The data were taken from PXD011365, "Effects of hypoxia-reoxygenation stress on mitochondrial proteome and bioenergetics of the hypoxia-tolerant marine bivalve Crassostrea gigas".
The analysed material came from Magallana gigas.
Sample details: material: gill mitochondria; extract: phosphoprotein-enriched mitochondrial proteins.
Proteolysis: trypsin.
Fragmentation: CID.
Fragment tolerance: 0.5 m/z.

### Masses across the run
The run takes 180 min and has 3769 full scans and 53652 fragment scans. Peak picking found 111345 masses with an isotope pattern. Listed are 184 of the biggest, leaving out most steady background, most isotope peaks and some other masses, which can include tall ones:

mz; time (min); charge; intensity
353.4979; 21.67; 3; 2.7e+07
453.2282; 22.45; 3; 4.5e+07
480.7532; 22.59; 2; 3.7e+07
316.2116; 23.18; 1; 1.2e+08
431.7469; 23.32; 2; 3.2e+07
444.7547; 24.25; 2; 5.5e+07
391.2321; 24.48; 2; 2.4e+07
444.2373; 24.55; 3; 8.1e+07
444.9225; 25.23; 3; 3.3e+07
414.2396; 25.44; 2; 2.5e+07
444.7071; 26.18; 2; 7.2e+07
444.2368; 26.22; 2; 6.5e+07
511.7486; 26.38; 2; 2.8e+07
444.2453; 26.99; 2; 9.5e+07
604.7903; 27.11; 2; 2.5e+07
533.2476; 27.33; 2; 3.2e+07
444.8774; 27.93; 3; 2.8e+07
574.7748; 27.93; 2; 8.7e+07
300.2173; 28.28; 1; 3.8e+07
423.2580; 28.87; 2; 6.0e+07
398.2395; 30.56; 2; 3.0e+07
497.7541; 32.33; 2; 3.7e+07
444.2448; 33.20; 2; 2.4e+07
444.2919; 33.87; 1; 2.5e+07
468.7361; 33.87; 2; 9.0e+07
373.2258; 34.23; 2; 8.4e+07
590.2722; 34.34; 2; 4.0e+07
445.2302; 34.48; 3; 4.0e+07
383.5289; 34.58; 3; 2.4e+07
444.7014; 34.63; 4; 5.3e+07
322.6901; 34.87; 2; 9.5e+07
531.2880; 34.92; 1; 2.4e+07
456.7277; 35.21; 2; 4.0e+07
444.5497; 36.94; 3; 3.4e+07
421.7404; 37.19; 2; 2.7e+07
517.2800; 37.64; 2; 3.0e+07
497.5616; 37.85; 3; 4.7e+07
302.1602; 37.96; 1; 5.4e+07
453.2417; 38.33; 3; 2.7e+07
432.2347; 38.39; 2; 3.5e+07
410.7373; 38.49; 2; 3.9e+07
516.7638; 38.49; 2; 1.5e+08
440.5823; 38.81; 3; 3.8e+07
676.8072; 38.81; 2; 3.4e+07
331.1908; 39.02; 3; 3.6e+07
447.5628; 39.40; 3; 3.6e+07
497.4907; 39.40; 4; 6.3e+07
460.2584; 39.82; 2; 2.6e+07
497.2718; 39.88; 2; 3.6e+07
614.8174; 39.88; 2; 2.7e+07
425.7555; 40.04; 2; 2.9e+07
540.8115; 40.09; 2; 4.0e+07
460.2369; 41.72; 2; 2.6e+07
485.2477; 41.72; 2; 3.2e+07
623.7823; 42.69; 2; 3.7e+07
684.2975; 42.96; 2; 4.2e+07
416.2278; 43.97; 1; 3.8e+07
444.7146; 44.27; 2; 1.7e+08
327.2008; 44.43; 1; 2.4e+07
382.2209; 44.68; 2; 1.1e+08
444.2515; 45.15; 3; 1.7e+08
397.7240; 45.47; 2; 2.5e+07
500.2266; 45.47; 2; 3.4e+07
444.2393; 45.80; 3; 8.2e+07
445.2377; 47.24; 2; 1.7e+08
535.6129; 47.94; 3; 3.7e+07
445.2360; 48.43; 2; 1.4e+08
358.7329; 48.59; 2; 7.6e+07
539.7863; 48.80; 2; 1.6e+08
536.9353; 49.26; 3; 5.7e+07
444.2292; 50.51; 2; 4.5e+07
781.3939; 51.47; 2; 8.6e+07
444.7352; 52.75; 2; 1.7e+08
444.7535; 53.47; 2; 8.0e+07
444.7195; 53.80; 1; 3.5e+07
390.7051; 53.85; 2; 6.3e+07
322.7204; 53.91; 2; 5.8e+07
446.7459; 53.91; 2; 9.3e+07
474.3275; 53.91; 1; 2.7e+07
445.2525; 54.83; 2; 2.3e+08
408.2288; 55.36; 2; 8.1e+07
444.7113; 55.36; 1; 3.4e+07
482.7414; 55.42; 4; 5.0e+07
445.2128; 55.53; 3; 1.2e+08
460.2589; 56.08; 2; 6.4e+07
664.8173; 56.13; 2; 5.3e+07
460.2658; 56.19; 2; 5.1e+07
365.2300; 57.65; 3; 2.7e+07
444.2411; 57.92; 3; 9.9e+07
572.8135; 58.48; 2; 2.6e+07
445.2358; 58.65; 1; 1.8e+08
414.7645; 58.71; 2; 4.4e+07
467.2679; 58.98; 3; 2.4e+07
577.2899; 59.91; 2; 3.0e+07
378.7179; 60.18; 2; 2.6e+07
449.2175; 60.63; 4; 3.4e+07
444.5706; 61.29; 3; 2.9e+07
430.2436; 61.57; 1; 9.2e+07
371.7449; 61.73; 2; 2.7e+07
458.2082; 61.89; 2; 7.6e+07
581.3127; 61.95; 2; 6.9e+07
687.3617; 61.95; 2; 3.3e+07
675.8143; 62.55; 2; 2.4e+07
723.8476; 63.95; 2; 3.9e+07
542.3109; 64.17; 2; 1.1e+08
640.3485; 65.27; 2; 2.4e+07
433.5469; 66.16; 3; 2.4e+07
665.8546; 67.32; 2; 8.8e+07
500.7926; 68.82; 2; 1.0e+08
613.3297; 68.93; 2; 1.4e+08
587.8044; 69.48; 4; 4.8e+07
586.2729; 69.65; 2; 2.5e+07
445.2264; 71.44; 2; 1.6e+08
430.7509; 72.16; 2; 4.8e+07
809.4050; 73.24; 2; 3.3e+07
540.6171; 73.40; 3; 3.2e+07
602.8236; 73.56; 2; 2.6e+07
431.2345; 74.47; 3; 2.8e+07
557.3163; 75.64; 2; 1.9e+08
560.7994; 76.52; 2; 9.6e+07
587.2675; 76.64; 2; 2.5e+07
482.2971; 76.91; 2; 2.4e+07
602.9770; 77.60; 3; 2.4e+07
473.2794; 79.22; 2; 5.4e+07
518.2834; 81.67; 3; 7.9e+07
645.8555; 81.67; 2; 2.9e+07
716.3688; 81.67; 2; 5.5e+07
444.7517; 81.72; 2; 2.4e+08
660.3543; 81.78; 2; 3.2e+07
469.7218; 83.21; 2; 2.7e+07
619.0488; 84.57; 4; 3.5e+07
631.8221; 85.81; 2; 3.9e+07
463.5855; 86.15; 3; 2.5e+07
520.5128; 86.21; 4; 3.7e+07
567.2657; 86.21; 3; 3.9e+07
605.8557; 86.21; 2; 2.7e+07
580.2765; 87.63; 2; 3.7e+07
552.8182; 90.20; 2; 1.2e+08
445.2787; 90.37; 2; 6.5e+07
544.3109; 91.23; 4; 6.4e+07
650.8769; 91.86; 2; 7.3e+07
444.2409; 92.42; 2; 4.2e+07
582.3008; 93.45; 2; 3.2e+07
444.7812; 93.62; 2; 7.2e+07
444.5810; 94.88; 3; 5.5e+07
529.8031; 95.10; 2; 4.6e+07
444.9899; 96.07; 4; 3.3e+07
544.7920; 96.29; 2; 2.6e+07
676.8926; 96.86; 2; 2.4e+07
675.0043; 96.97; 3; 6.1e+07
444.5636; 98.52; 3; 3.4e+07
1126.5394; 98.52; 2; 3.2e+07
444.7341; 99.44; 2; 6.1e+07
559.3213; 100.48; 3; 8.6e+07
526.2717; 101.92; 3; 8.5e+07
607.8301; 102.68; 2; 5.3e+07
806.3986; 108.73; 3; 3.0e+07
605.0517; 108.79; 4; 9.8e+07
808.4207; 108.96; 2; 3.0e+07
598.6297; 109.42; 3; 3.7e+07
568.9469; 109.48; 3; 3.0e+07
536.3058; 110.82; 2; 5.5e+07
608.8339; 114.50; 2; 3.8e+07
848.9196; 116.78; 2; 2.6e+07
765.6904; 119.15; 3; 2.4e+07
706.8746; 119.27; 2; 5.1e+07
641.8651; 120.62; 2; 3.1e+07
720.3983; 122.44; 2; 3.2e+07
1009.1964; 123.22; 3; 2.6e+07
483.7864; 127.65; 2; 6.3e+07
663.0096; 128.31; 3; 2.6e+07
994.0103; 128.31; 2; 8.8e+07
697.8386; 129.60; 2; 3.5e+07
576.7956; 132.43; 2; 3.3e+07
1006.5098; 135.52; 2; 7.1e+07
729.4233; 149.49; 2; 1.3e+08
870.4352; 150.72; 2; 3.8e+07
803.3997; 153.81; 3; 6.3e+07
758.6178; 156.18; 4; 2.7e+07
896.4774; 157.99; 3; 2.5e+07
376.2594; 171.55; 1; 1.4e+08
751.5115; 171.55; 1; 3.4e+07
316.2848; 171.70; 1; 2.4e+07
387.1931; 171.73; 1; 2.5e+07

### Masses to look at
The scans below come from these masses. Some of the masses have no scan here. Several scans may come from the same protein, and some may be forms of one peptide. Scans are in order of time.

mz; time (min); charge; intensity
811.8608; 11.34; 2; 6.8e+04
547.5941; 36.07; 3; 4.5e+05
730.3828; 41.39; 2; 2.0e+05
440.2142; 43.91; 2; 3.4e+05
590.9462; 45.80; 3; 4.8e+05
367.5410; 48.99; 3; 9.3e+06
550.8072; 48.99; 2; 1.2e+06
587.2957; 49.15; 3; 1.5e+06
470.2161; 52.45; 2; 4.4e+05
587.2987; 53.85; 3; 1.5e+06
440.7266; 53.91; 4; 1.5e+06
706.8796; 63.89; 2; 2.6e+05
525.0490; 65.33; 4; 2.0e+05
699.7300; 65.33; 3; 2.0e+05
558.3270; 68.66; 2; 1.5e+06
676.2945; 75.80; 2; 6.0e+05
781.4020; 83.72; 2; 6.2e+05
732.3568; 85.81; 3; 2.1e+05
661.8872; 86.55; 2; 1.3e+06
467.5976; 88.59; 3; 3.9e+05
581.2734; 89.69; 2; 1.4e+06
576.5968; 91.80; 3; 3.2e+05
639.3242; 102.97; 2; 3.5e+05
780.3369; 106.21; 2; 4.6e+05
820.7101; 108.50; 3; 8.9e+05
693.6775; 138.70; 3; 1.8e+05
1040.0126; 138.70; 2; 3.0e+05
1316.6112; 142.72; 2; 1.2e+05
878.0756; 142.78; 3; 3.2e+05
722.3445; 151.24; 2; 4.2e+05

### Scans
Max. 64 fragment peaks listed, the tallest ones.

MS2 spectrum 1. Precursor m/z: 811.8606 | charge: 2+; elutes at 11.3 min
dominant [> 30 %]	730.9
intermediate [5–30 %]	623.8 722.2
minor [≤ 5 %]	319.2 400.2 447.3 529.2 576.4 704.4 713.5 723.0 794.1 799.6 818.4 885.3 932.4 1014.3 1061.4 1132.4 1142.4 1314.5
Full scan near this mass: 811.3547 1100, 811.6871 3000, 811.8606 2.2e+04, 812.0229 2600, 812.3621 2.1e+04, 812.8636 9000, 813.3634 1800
Candidate: M(ox)MLHGGGSQFNSANR, 0.40 / MM(ox)LHGGGSQFNSANR, 0.20
Localization is not certain.
Peak labels for the first candidate: {"y4": 447.3}

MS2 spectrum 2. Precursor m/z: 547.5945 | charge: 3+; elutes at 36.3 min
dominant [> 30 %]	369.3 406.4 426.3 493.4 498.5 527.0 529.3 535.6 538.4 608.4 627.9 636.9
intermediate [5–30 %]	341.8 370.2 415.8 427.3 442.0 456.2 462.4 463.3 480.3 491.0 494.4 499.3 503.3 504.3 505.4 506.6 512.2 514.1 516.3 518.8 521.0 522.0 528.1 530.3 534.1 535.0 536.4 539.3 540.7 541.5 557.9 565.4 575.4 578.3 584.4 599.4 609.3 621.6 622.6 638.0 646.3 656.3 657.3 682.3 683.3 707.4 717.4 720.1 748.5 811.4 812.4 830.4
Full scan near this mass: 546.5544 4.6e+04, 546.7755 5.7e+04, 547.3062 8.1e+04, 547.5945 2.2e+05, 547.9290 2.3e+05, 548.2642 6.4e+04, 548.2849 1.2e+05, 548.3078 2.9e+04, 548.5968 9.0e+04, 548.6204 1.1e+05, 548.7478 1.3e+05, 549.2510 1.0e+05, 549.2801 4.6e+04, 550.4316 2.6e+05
Candidate: no reliable match

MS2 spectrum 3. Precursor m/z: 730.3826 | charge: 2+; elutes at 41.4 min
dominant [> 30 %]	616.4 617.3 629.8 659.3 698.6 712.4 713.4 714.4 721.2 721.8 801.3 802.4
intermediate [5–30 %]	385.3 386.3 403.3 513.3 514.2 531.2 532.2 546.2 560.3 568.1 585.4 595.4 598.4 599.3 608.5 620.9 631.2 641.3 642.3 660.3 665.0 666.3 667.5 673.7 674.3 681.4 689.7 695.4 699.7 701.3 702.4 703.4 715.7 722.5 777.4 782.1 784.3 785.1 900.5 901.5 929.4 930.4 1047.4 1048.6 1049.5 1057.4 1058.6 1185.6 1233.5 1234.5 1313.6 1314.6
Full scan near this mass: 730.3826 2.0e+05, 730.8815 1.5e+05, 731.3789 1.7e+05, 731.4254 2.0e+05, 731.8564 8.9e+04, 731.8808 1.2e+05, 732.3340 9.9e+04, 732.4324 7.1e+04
Candidate: ILGEM(ox)VAAQQQQK, 0.99
Peak labels: {"y7": 801.3, "y5": 659.3, "precursor-H2O++": 721.8, "y7 13C": 802.4, "y4": 531.2, "b9": 929.4, "y12++": 673.7, "y11": 1233.5, "y8": 900.5, "a6": 631.2, "y5 13C": 660.3, "b10": 1057.4, "b6-H2O or y5-H2O": 641.3, "y3": 403.3, "y9": 1047.4, "b12": 1313.6, "a4 or y3-H2O": 385.3, "y4-NH3": 514.2, "b5": 560.3, "b11": 1185.6, "y11 13C": 1234.5, "y8 13C": 901.5, "y4-H2O": 513.3, "y9 13C": 1048.6, "b12 13C": 1314.6, "b9 13C": 930.4}

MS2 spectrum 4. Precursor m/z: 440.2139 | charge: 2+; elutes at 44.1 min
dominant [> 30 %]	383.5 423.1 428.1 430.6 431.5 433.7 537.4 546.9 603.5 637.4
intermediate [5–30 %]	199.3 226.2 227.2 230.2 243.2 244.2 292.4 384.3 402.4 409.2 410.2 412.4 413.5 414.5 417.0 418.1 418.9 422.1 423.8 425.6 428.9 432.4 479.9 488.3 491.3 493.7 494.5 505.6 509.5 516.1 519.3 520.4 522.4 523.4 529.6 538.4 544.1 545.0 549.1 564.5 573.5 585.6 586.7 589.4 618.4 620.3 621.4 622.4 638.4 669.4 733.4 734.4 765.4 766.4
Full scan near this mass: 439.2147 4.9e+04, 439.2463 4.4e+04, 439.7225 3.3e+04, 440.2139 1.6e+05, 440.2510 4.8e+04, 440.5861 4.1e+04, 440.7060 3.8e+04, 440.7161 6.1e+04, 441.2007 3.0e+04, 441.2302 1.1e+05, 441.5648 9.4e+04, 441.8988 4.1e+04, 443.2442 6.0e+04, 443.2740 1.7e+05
Candidate: NQDIFDK, 0.90
Peak labels: {"precursor-H2O++": 431.5, "y5": 637.4, "y6++": 383.5, "y4": 522.4, "y3": 409.2, "b2": 243.2, "y5-NH3": 620.3, "b2-NH3": 226.2, "y5 13C": 638.4, "y6": 765.4, "b6": 733.4, "y4 13C": 523.4, "b5": 618.4}

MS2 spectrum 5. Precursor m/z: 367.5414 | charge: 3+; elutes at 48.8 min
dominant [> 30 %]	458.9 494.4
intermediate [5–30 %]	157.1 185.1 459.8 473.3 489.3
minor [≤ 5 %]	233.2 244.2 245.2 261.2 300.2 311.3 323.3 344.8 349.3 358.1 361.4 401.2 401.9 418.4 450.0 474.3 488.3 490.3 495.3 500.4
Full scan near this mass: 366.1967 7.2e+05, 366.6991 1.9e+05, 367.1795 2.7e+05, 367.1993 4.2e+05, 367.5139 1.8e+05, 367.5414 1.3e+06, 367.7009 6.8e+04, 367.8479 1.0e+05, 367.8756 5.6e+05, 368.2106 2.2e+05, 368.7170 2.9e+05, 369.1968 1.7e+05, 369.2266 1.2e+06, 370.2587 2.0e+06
Candidate: SPDSIKQAVR, 0.95
Peak labels: {"y8++": 458.9, "y4": 473.3, "b2": 185.1, "y7++": 401.2, "y4 13C": 474.3}

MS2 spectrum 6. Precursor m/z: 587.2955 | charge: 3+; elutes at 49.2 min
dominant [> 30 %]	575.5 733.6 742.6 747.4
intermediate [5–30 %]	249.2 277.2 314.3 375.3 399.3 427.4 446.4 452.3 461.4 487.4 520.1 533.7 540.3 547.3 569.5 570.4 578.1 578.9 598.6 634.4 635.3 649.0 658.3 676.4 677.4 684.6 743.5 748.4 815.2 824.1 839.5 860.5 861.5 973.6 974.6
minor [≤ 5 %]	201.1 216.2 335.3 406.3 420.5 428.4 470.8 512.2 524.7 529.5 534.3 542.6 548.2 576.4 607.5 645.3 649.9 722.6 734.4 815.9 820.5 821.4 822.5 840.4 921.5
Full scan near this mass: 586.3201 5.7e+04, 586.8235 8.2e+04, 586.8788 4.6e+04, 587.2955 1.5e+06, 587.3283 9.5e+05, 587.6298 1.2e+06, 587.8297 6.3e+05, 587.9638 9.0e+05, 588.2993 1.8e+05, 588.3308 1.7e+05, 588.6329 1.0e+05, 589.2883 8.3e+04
Candidate: LYSKPC(cam)ATYETASLR, 0.99
Peak labels: {"y13++": 742.6, "y13-H2O++": 733.6, "y5": 547.3, "y6": 676.4, "y14++": 824.1, "a2": 249.2, "y7": 839.5, "y4": 446.4, "b2": 277.2, "b11++ or y6-H2O": 658.3, "y3": 375.3, "b8++": 461.4, "y6 13C": 677.4, "b10++": 607.5, "b8": 921.5, "b7": 820.5, "y8++": 470.8, "y5-H2O": 529.5, "y7 13C": 840.4, "y5 13C": 548.2, "y7-NH3": 822.5, "y7++": 420.5}

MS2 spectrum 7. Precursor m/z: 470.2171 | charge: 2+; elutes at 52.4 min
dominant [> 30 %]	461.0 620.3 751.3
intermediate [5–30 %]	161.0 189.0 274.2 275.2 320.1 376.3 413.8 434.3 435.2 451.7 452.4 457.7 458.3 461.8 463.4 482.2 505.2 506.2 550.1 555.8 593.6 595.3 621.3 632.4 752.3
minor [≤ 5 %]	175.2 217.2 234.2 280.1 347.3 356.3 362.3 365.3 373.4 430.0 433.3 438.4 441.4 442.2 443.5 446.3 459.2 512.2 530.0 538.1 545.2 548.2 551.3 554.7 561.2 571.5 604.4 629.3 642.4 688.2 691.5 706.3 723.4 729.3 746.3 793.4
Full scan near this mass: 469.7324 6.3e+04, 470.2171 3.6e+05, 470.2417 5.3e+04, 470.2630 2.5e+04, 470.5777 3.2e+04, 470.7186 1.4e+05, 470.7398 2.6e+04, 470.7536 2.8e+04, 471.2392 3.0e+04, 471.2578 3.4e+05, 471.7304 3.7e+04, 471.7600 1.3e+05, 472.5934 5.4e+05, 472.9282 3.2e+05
Candidate: GMMDASLSK, 0.99
Peak labels: {"y7": 751.3, "precursor-H2O++": 461.0, "y6": 620.3, "y7++": 376.3, "b4": 435.2, "y7 13C": 752.3, "b2": 189.0, "y4": 434.3, "y5": 505.2, "y6 13C": 621.3, "a2": 161.0, "b3": 320.1, "y2": 234.2, "b7": 706.3, "b8": 793.4, "y3": 347.3}

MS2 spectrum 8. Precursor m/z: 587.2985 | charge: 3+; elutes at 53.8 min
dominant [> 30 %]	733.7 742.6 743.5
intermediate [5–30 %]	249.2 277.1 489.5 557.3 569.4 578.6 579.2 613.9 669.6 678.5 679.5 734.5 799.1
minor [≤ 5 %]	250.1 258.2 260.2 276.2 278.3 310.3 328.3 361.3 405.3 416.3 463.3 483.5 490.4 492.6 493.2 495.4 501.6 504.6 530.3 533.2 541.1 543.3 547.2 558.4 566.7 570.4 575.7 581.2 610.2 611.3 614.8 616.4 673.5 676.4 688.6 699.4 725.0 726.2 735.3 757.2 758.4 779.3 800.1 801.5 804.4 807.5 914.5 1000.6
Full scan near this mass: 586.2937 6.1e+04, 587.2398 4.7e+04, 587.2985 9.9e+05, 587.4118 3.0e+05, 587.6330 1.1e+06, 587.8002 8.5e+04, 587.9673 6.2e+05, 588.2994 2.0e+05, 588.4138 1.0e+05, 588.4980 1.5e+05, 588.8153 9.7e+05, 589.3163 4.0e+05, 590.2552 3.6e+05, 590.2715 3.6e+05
Candidate: YIQELESHVKQEEK, 0.99
Peak labels: {"y12++": 742.6, "y12-H2O++ or b12-H2O++": 733.7, "y11++ or b11++": 678.5, "a2": 249.2, "y10++": 613.9, "y9++": 557.3, "b2": 277.1, "b13++": 807.5, "y2": 276.2}

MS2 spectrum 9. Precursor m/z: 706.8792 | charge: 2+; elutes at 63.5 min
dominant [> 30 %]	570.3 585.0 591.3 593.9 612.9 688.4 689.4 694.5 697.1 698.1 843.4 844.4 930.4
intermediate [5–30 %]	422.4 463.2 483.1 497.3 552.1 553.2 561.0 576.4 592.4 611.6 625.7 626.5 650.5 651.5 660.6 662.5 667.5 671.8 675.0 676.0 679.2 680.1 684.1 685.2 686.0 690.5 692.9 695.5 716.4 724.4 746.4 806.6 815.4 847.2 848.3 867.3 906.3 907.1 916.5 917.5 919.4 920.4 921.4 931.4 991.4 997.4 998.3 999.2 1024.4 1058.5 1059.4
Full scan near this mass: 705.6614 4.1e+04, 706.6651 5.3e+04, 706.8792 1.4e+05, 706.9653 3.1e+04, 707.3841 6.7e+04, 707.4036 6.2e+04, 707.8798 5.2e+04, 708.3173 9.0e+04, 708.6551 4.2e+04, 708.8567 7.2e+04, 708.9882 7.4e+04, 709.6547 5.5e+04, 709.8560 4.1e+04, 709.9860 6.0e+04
Candidate: ILQQSPPWTQSK, 0.99
Peak labels: {"y7": 843.4, "precursor-H2O++": 698.1, "y7 13C": 844.4, "y10++": 593.9, "b5": 570.3, "y8": 930.4, "y9": 1058.5, "y4": 463.2, "y8 13C": 931.4, "y11++": 650.5, "y7++": 422.4, "y6": 746.4, "y9 13C": 1059.4, "b6": 667.5, "b4": 483.1}

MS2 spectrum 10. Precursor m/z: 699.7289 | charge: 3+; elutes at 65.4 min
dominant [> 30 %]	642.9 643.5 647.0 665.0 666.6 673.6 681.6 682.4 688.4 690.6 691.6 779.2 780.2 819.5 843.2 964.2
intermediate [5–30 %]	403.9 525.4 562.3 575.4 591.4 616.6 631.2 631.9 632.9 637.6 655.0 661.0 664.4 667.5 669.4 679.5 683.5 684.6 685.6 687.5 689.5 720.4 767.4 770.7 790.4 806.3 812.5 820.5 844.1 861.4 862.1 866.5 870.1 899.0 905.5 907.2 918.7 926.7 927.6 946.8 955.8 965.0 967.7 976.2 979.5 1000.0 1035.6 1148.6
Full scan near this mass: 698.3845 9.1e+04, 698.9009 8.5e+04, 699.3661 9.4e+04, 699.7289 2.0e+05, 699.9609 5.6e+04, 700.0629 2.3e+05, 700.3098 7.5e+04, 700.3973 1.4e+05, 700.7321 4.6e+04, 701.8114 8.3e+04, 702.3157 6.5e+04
Candidate: VANQKPEVLGNKVEMTLVK, 0.99
Peak labels: {"y14++": 779.2, "y17+++": 643.5, "y7 or b15++": 819.5, "y17++": 964.2, "y15++": 843.2, "b17++": 926.7, "b18++": 976.2, "y6": 720.4, "y16++": 907.2, "b16++": 870.1, "y5": 591.4, "b8": 866.5, "b9": 979.5, "y11++": 616.6, "b7": 767.4}

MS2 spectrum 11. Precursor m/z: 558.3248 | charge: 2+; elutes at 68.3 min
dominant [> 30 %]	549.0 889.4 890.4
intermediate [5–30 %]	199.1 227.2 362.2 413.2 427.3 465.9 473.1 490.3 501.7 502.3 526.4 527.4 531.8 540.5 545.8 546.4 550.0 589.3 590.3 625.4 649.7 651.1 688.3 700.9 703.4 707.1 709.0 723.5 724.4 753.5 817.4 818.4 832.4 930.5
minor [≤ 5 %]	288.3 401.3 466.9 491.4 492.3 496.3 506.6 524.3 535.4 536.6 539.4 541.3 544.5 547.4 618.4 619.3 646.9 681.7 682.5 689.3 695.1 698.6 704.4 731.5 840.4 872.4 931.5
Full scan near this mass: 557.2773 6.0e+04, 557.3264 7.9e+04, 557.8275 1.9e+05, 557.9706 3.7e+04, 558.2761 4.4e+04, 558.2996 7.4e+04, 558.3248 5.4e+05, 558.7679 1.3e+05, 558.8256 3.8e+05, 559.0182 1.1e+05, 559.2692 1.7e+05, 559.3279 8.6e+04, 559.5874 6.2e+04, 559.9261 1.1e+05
Candidate: LIGENSTLLR, 0.99
Peak labels: {"y8": 889.4, "y8 13C": 890.4, "precursor-H2O++": 549.0, "y5": 589.3, "a2": 199.1, "y6": 703.4, "b2": 227.2, "y9++": 501.7, "y4": 502.3, "y5 13C": 590.3, "b4": 413.2, "y7": 832.4, "y6 13C": 704.4, "y2": 288.3, "y8-NH3": 872.4, "y3": 401.3}

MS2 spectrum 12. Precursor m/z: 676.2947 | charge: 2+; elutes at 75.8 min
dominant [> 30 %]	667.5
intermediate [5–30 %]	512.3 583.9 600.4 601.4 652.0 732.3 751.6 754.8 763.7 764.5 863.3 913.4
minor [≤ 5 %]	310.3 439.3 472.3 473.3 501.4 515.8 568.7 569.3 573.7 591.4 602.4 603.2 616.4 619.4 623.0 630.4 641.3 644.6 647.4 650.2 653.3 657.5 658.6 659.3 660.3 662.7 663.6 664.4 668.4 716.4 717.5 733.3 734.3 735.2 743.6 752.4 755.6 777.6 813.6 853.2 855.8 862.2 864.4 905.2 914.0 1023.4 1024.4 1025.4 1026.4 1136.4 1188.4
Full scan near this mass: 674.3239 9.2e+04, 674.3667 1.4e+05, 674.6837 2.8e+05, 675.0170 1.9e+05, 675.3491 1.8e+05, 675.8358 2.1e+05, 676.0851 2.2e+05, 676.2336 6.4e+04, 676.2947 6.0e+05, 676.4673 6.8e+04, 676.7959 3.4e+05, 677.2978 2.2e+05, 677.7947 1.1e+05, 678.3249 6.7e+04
Candidate: QSLC(cam)MMQYYK, 0.99
Peak labels: {"precursor-H2O++": 667.5, "y5": 732.3, "y6": 863.3, "y7++": 512.3, "b4-NH3": 472.3, "y3": 473.3, "b8-NH3": 1025.4, "b6-NH3": 734.3, "y6 13C": 864.4, "y7": 1023.4, "b8-NH3 13C": 1026.4}

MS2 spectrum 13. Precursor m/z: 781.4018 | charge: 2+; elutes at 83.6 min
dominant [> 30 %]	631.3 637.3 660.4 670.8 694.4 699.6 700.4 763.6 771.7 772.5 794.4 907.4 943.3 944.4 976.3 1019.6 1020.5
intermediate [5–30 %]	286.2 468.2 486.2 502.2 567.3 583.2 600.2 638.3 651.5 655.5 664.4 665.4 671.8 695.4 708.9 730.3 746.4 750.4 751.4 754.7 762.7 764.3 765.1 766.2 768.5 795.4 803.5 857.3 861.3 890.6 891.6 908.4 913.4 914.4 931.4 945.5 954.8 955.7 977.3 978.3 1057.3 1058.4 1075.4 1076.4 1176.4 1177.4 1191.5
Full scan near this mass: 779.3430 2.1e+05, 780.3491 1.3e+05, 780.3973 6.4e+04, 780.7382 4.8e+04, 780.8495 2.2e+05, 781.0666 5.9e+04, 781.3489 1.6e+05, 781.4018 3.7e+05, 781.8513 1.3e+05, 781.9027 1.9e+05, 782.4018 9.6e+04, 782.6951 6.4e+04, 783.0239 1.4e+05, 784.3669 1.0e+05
Candidate: ELQGNLLYENVNR, 0.99
Peak labels: {"y6": 794.4, "precursor-H2O++": 772.5, "y7": 907.4, "b6-H2O": 637.3, "y5": 631.3, "y11++": 660.4, "b7-H2O": 750.4, "y6 13C": 795.4, "b7": 768.5, "y4": 502.2, "y7 13C": 908.4, "y10": 1191.5, "b6": 655.5, "b8-NH3": 914.4, "b8": 931.4, "b8-H2O": 913.4}

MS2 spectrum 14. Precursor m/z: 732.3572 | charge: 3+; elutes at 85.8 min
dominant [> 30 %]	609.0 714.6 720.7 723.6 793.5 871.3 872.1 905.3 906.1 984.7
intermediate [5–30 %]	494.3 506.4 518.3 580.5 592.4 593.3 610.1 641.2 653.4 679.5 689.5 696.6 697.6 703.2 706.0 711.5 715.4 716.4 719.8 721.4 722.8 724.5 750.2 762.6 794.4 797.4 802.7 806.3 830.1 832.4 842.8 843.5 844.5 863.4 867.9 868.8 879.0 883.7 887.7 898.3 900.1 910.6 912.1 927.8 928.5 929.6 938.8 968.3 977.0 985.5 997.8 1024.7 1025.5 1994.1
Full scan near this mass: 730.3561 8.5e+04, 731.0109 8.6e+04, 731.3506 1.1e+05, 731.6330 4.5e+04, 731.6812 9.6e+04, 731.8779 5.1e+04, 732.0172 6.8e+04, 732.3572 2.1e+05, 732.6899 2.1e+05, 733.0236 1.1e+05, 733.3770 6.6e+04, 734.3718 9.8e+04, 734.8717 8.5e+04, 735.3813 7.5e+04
Candidate: QVILGVSAFNC(cam)C(pam)PETDSKR, 0.70
Peak labels: {"y13++": 793.5, "y15++": 871.3, "y17++": 984.7, "y11++": 714.6, "b7": 697.6, "y7": 832.4, "b5-NH3 or y12-H2O+++": 494.3, "y16++": 927.8, "y12++": 750.2, "b6-NH3": 593.3, "b7-H2O": 679.5, "y14++": 842.8, "b6-H2O": 592.4, "b10-H2O++": 506.4, "y10++": 641.2}

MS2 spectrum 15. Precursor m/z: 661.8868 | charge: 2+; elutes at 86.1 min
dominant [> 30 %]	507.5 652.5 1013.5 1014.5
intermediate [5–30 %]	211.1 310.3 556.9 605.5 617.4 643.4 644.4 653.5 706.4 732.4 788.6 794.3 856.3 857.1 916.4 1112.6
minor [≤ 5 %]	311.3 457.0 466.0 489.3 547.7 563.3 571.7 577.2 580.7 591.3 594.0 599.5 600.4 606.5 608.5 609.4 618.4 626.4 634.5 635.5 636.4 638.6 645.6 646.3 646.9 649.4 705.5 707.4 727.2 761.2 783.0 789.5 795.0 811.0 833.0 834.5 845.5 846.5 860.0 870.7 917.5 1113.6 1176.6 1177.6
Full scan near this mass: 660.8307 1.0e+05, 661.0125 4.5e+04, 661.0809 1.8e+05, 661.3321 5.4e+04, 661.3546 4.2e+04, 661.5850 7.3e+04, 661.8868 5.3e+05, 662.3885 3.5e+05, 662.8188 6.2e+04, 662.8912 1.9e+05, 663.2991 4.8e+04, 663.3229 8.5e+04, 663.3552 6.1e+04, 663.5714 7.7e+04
Candidate: LPVPALDQTLQK, 0.99
Peak labels: {"y9": 1013.5, "y9++": 507.5, "y9 13C": 1014.5, "precursor-H2O++": 652.5, "y10++": 556.9, "b3": 310.3, "y11++": 605.5, "y10": 1112.6, "y5": 617.4, "y6": 732.4, "y8": 916.4, "b7": 706.4, "b2": 211.1, "y7": 845.5, "y10 13C": 1113.6, "y5 13C": 618.4, "b6": 591.3, "b8": 834.5, "y4": 489.3, "y7 13C": 846.5, "b11": 1176.6, "b7 13C": 707.4}

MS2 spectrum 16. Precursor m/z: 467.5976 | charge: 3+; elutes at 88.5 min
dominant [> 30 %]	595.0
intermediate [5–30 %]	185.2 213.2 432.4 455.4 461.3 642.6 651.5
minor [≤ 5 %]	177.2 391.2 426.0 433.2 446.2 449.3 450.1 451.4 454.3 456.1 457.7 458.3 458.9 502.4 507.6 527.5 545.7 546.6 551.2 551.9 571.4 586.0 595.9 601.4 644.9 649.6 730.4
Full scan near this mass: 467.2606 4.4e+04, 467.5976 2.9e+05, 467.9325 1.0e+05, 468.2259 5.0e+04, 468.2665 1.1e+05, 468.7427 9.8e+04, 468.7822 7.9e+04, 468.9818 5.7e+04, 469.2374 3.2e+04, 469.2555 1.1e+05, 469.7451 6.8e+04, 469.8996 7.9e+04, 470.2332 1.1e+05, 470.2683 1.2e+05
Candidate: VLSSIFEEHLVK, 0.90
Peak labels: {"y10++": 595.0, "y11++": 651.5, "a2": 185.2, "b2": 213.2, "y10-H2O++": 586.0, "y7++": 451.4, "y9++": 551.2}

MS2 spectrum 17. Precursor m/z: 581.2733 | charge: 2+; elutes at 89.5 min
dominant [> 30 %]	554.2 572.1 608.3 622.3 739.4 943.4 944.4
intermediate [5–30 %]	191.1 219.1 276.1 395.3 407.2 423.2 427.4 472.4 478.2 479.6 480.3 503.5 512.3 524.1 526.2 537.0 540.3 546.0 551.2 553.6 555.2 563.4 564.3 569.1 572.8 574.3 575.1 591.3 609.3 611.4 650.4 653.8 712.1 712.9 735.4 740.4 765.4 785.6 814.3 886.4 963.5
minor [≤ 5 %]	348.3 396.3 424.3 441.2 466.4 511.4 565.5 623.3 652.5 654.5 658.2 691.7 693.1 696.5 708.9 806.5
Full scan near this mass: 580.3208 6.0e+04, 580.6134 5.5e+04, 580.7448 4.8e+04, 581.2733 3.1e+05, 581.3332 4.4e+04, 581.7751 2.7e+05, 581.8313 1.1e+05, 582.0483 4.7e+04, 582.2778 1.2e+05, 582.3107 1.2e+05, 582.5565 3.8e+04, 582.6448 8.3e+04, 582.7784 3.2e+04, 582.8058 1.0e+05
Candidate: AFGFMPYSNK, 0.99
Peak labels: {"y5": 608.3, "y8": 943.4, "y6": 739.4, "precursor-H2O++": 572.1, "b5": 554.2, "y8 13C": 944.4, "y6 13C": 740.4, "y9++": 546.0, "a4": 395.3, "b4": 423.2, "y5 13C": 609.3, "b2": 219.1, "b3": 276.1, "b5 13C": 555.2, "y8++": 472.4, "y7": 886.4, "a2": 191.1, "b7": 814.3, "y5-NH3": 591.3, "y3": 348.3, "b4 13C": 424.3}

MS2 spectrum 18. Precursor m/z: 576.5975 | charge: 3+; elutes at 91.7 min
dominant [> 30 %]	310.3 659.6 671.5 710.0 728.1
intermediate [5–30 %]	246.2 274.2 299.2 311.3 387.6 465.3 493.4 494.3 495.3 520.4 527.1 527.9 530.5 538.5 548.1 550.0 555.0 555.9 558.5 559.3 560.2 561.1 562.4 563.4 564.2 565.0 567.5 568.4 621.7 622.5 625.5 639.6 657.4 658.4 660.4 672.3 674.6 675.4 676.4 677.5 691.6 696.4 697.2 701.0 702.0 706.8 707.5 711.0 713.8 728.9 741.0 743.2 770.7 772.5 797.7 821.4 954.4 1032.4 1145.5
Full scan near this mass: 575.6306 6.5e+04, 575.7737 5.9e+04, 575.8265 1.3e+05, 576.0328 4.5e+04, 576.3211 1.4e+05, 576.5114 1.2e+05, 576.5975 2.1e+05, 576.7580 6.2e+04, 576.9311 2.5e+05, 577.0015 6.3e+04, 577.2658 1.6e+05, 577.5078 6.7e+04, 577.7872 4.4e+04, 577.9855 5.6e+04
Candidate: C(cam)IIC(cam)EYDVHLDYK, 0.99
Peak labels: {"y11++": 728.1, "b11++": 710.0, "y2": 310.3, "y10++": 671.5, "b11-H2O++": 701.0, "a2": 246.2, "y5-NH3 or b5-H2O": 658.4, "b2": 274.2, "y5-H2O": 657.4, "y8++": 527.1, "b6-H2O": 821.4, "b7": 954.4, "y4-H2O": 520.4, "y4": 538.5}

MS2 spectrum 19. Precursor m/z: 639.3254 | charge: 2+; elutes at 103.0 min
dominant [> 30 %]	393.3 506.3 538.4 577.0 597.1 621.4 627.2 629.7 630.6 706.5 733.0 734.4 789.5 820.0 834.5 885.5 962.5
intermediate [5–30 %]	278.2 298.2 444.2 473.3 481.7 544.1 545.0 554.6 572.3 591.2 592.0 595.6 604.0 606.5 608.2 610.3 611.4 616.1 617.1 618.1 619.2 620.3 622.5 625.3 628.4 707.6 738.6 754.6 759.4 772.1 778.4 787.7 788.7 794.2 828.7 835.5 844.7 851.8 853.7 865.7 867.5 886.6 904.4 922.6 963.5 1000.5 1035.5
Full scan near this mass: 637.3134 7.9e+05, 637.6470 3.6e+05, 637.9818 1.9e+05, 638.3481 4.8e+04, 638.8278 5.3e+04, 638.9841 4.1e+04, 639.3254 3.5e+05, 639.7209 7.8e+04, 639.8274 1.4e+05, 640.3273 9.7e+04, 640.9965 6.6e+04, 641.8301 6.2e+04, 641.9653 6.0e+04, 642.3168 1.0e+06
Candidate: DSIQQSLLDMK, 0.99
Peak labels: {"precursor-H2O++": 630.6, "y7": 834.5, "y8": 962.5, "y9++": 538.4, "y3": 393.3, "y6": 706.5, "b8": 885.5, "y4": 506.3, "b3-H2O": 298.2, "y8 13C": 963.5, "b5": 572.3, "y2": 278.2, "y7 13C": 835.5, "b8-H2O": 867.5, "y6 13C": 707.6, "b4": 444.2, "b8 13C": 886.6, "b9": 1000.5}

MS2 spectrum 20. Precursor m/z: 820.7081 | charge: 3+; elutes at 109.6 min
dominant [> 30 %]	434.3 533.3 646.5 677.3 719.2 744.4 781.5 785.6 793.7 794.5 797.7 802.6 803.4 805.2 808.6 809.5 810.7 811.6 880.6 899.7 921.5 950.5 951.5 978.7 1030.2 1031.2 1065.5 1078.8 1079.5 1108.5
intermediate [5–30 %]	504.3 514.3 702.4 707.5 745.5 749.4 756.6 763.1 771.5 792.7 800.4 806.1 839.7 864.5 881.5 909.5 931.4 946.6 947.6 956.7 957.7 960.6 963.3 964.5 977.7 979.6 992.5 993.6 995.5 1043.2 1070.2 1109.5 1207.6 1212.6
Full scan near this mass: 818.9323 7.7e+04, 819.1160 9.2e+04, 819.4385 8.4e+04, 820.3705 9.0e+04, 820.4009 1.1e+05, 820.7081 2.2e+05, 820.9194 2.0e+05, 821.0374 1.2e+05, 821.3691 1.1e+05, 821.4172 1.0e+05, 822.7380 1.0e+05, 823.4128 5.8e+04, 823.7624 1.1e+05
Candidate: GFVADDEPVEESLYQNYSNQR, 0.60
Peak labels: {"y18++": 1078.8, "y6": 781.5, "y4": 504.3, "y7": 909.5}

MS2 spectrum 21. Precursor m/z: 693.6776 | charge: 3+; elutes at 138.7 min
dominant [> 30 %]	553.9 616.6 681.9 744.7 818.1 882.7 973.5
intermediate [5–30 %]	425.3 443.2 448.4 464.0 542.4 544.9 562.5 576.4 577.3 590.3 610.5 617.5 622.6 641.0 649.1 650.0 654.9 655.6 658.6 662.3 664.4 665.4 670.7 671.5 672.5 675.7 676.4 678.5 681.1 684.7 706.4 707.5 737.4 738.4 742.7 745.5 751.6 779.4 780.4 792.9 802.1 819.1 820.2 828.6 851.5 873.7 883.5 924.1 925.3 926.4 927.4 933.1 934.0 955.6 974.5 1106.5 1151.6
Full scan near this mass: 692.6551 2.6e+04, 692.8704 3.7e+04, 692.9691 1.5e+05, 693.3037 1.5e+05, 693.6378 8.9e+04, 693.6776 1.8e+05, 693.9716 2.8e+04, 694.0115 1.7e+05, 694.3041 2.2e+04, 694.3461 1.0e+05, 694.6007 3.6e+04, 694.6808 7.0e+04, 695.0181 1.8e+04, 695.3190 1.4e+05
Candidate: EYIATQGPIPGTIDDFWR, 0.90
Peak labels: {"y9++": 553.9, "b9": 973.5, "b13++": 671.5, "y9": 1106.5, "y5": 738.4, "y14++": 802.1, "b9 13C": 974.5, "y13++": 751.6, "b9-H2O": 955.6, "y10++": 610.5, "y14-H2O++": 792.9, "y6": 851.5, "b6": 706.4}

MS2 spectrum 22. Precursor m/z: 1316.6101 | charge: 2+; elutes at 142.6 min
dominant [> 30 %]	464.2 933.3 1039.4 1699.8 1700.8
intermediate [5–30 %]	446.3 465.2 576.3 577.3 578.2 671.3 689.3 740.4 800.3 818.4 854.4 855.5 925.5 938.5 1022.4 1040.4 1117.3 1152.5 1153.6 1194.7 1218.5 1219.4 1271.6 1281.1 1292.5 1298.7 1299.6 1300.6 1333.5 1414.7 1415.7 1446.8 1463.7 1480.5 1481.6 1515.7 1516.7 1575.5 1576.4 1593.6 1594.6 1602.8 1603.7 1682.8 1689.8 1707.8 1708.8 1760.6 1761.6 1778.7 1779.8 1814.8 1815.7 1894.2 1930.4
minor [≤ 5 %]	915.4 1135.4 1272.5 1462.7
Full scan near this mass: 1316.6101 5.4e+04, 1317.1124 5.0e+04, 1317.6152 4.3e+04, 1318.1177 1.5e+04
Candidate: LMLTEDDDPSTDFINANYLPGYK, 0.99
Peak labels: {"y15": 1699.8, "y4": 464.2, "y9": 1039.4, "y15 13C": 1700.8, "b8": 933.3, "y11": 1299.6, "y7": 854.4, "b14": 1593.6, "y10": 1152.5, "y9 13C": 1040.4, "y12": 1414.7, "b16": 1778.7, "y16": 1814.8, "y5": 577.3, "y11 13C": 1300.6, "y16 13C": 1815.7, "y6": 740.4, "y8": 925.5, "b14 13C": 1594.6, "y13": 1515.7, "y4 13C": 465.2, "y13 13C": 1516.7, "y7 13C": 855.5, "b13": 1480.5, "b11": 1218.5, "b14-H2O": 1575.5, "y12 13C": 1415.7, "b15": 1707.8, "y21++": 1194.7, "y10 13C": 1153.6, "b13 13C": 1481.6, "b7": 818.4, "b16-NH3": 1761.6, "y15-NH3": 1682.8, "y5 13C": 578.2, "b7-H2O": 800.3, "b15 13C": 1708.8, "b14-H2O 13C": 1576.4, "y9-NH3": 1022.4, "y14": 1602.8, "y14 13C": 1603.7, "b12": 1333.5, "b10": 1117.3, "b16-H2O": 1760.6, "b15-H2O": 1689.8, "b11 13C": 1219.4, "b16 13C": 1779.8, "y4-H2O": 446.3, "b8-H2O": 915.4, "b13-H2O": 1462.7, "y10-NH3": 1135.4}

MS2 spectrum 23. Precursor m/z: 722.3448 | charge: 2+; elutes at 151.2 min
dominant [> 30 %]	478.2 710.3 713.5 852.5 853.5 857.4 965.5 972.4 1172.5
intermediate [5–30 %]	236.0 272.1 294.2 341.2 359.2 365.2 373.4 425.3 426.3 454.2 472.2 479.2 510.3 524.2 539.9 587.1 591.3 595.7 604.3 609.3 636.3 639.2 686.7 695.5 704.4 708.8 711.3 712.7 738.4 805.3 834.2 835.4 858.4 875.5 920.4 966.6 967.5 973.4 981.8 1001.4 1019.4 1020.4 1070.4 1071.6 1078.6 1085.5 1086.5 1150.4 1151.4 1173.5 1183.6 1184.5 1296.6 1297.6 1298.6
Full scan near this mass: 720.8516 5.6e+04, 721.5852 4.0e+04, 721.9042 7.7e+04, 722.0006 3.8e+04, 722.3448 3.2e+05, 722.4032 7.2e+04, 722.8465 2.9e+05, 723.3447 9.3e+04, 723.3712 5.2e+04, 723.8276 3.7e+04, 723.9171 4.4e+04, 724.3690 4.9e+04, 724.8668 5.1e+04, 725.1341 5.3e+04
Candidate: DGVSLDFADVMFK, 0.99
Peak labels: {"y8": 972.4, "y10": 1172.5, "y6": 710.3, "precursor-H2O++": 713.5, "y7": 857.4, "y5": 639.2, "y8 13C": 973.4, "y10 13C": 1173.5, "y9": 1085.5, "y3": 425.3, "b10": 1019.4, "b6 or y10++": 587.1, "b8": 805.3, "b5-H2O": 454.2, "y4": 524.2, "b11": 1150.4, "b3": 272.1, "y11++": 636.3, "b9": 920.4, "b10-H2O": 1001.4, "y2": 294.2, "y6 13C": 711.3, "y9 13C": 1086.5, "y7 13C": 858.4, "b5": 472.2, "b10 13C": 1020.4, "b11 13C": 1151.4, "b4": 359.2, "y3 13C": 426.3, "b4-H2O": 341.2}

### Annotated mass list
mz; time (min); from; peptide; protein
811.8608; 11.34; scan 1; M(ox)MLHGGGSQFNSANR (only a guess); Carnitine O-acetyltransferase (A0A8W8L6K9), if the peptide is right
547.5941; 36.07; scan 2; not assigned; -
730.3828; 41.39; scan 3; ILGEM(ox)VAAQQQQK; 28S ribosomal protein S18c, mitochondrial (A0A8W8IPR2)
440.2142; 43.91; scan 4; NQDIFDK; Zinc transporter 2 (A0A8W8NE17)
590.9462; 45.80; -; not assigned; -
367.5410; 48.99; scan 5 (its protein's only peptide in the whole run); SPDSIKQAVR; Peptidase metallopeptidase domain-containing protein (A0A8W8IYC5) (rests on one peptide)
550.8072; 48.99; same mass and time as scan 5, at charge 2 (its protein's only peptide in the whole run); SPDSIKQAVR; Peptidase metallopeptidase domain-containing protein (A0A8W8IYC5) (rests on one peptide)
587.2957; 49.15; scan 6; LYSKPC(cam)ATYETASLR; Carnitine O-acetyltransferase (A0A8W8L6K9)
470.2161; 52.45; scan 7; GMMDASLSK; Carnitine O-acetyltransferase (A0A8W8L6K9)
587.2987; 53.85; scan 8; YIQELESHVKQEEK; 28S ribosomal protein S18c, mitochondrial (A0A8W8IPR2)
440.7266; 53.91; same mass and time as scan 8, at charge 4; YIQELESHVKQEEK; 28S ribosomal protein S18c, mitochondrial (A0A8W8IPR2)
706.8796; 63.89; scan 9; ILQQSPPWTQSK; Calponin-homology (CH) domain-containing protein (A0A8W8J4N6)
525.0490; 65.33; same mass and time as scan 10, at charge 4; VANQKPEVLGNKVEMTLVK; Tropomodulin (A0A8W8NUX9)
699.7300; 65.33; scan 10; VANQKPEVLGNKVEMTLVK; Tropomodulin (A0A8W8NUX9)
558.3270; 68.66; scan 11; LIGENSTLLR; Tropomodulin (A0A8W8NUX9)
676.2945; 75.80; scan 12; QSLC(cam)MMQYYK; Carnitine O-acetyltransferase (A0A8W8L6K9)
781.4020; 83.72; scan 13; ELQGNLLYENVNR; protein-tyrosine-phosphatase (A0A8W8J6W9)
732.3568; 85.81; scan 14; QVILGVSAFNC(cam)C(pam)PETDSKR (uncertain); Carnitine O-acetyltransferase (A0A8W8L6K9), if the peptide is right
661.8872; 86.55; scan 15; LPVPALDQTLQK; Carnitine O-acetyltransferase (A0A8W8L6K9)
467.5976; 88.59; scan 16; VLSSIFEEHLVK; W2 domain-containing protein (A0A8W8N441)
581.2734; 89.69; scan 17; AFGFMPYSNK; 28S ribosomal protein S18c, mitochondrial (A0A8W8IPR2)
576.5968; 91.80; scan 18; C(cam)IIC(cam)EYDVHLDYK; 28S ribosomal protein S18c, mitochondrial (A0A8W8IPR2)
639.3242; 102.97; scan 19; DSIQQSLLDMK; Carnitine O-acetyltransferase (A0A8W8L6K9)
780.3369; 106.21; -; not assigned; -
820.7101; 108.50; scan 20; GFVADDEPVEESLYQNYSNQR (uncertain); protein-tyrosine-phosphatase (A0A8W8J6W9), if the peptide is right
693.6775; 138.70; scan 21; EYIATQGPIPGTIDDFWR; protein-tyrosine-phosphatase (A0A8W8J6W9)
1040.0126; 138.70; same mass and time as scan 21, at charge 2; EYIATQGPIPGTIDDFWR; protein-tyrosine-phosphatase (A0A8W8J6W9)
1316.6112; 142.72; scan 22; LMLTEDDDPSTDFINANYLPGYK; protein-tyrosine-phosphatase (A0A8W8J6W9)
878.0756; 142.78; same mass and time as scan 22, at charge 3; LMLTEDDDPSTDFINANYLPGYK; protein-tyrosine-phosphatase (A0A8W8J6W9)
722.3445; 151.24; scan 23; DGVSLDFADVMFK; W2 domain-containing protein (A0A8W8N441)

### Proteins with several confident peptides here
- Scans 3, 8, 17 and 18: 4 peptides of 28S ribosomal protein S18c, mitochondrial (A0A8W8IPR2, Magallana gigas). These scans cover residues 98-111, 120-132, 166-178 and 219-228 of its 244 residues.
- Scans 6, 7, 12, 15 and 19: 5 peptides of Carnitine O-acetyltransferase (A0A8W8L6K9, Magallana gigas). These scans cover residues 41-52, 167-176, 446-460, 483-491 and 607-617 of its 628 residues. Scans 1 and 14 may belong here too.
- Scans 10 and 11: 2 peptides of Tropomodulin (A0A8W8NUX9, Magallana gigas). These scans cover residues 336-364 of its 397 residues.
- Scans 13, 21 and 22: 3 peptides of protein-tyrosine-phosphatase (A0A8W8J6W9, Magallana gigas). These scans cover residues 1420-1442, 1446-1463 and 1642-1654 of its 1678 residues. Scan 20 may belong here too.
- Scans 16 and 23: 2 peptides of W2 domain-containing protein (A0A8W8N441, Magallana gigas). These scans cover residues 220-244 of its 469 residues.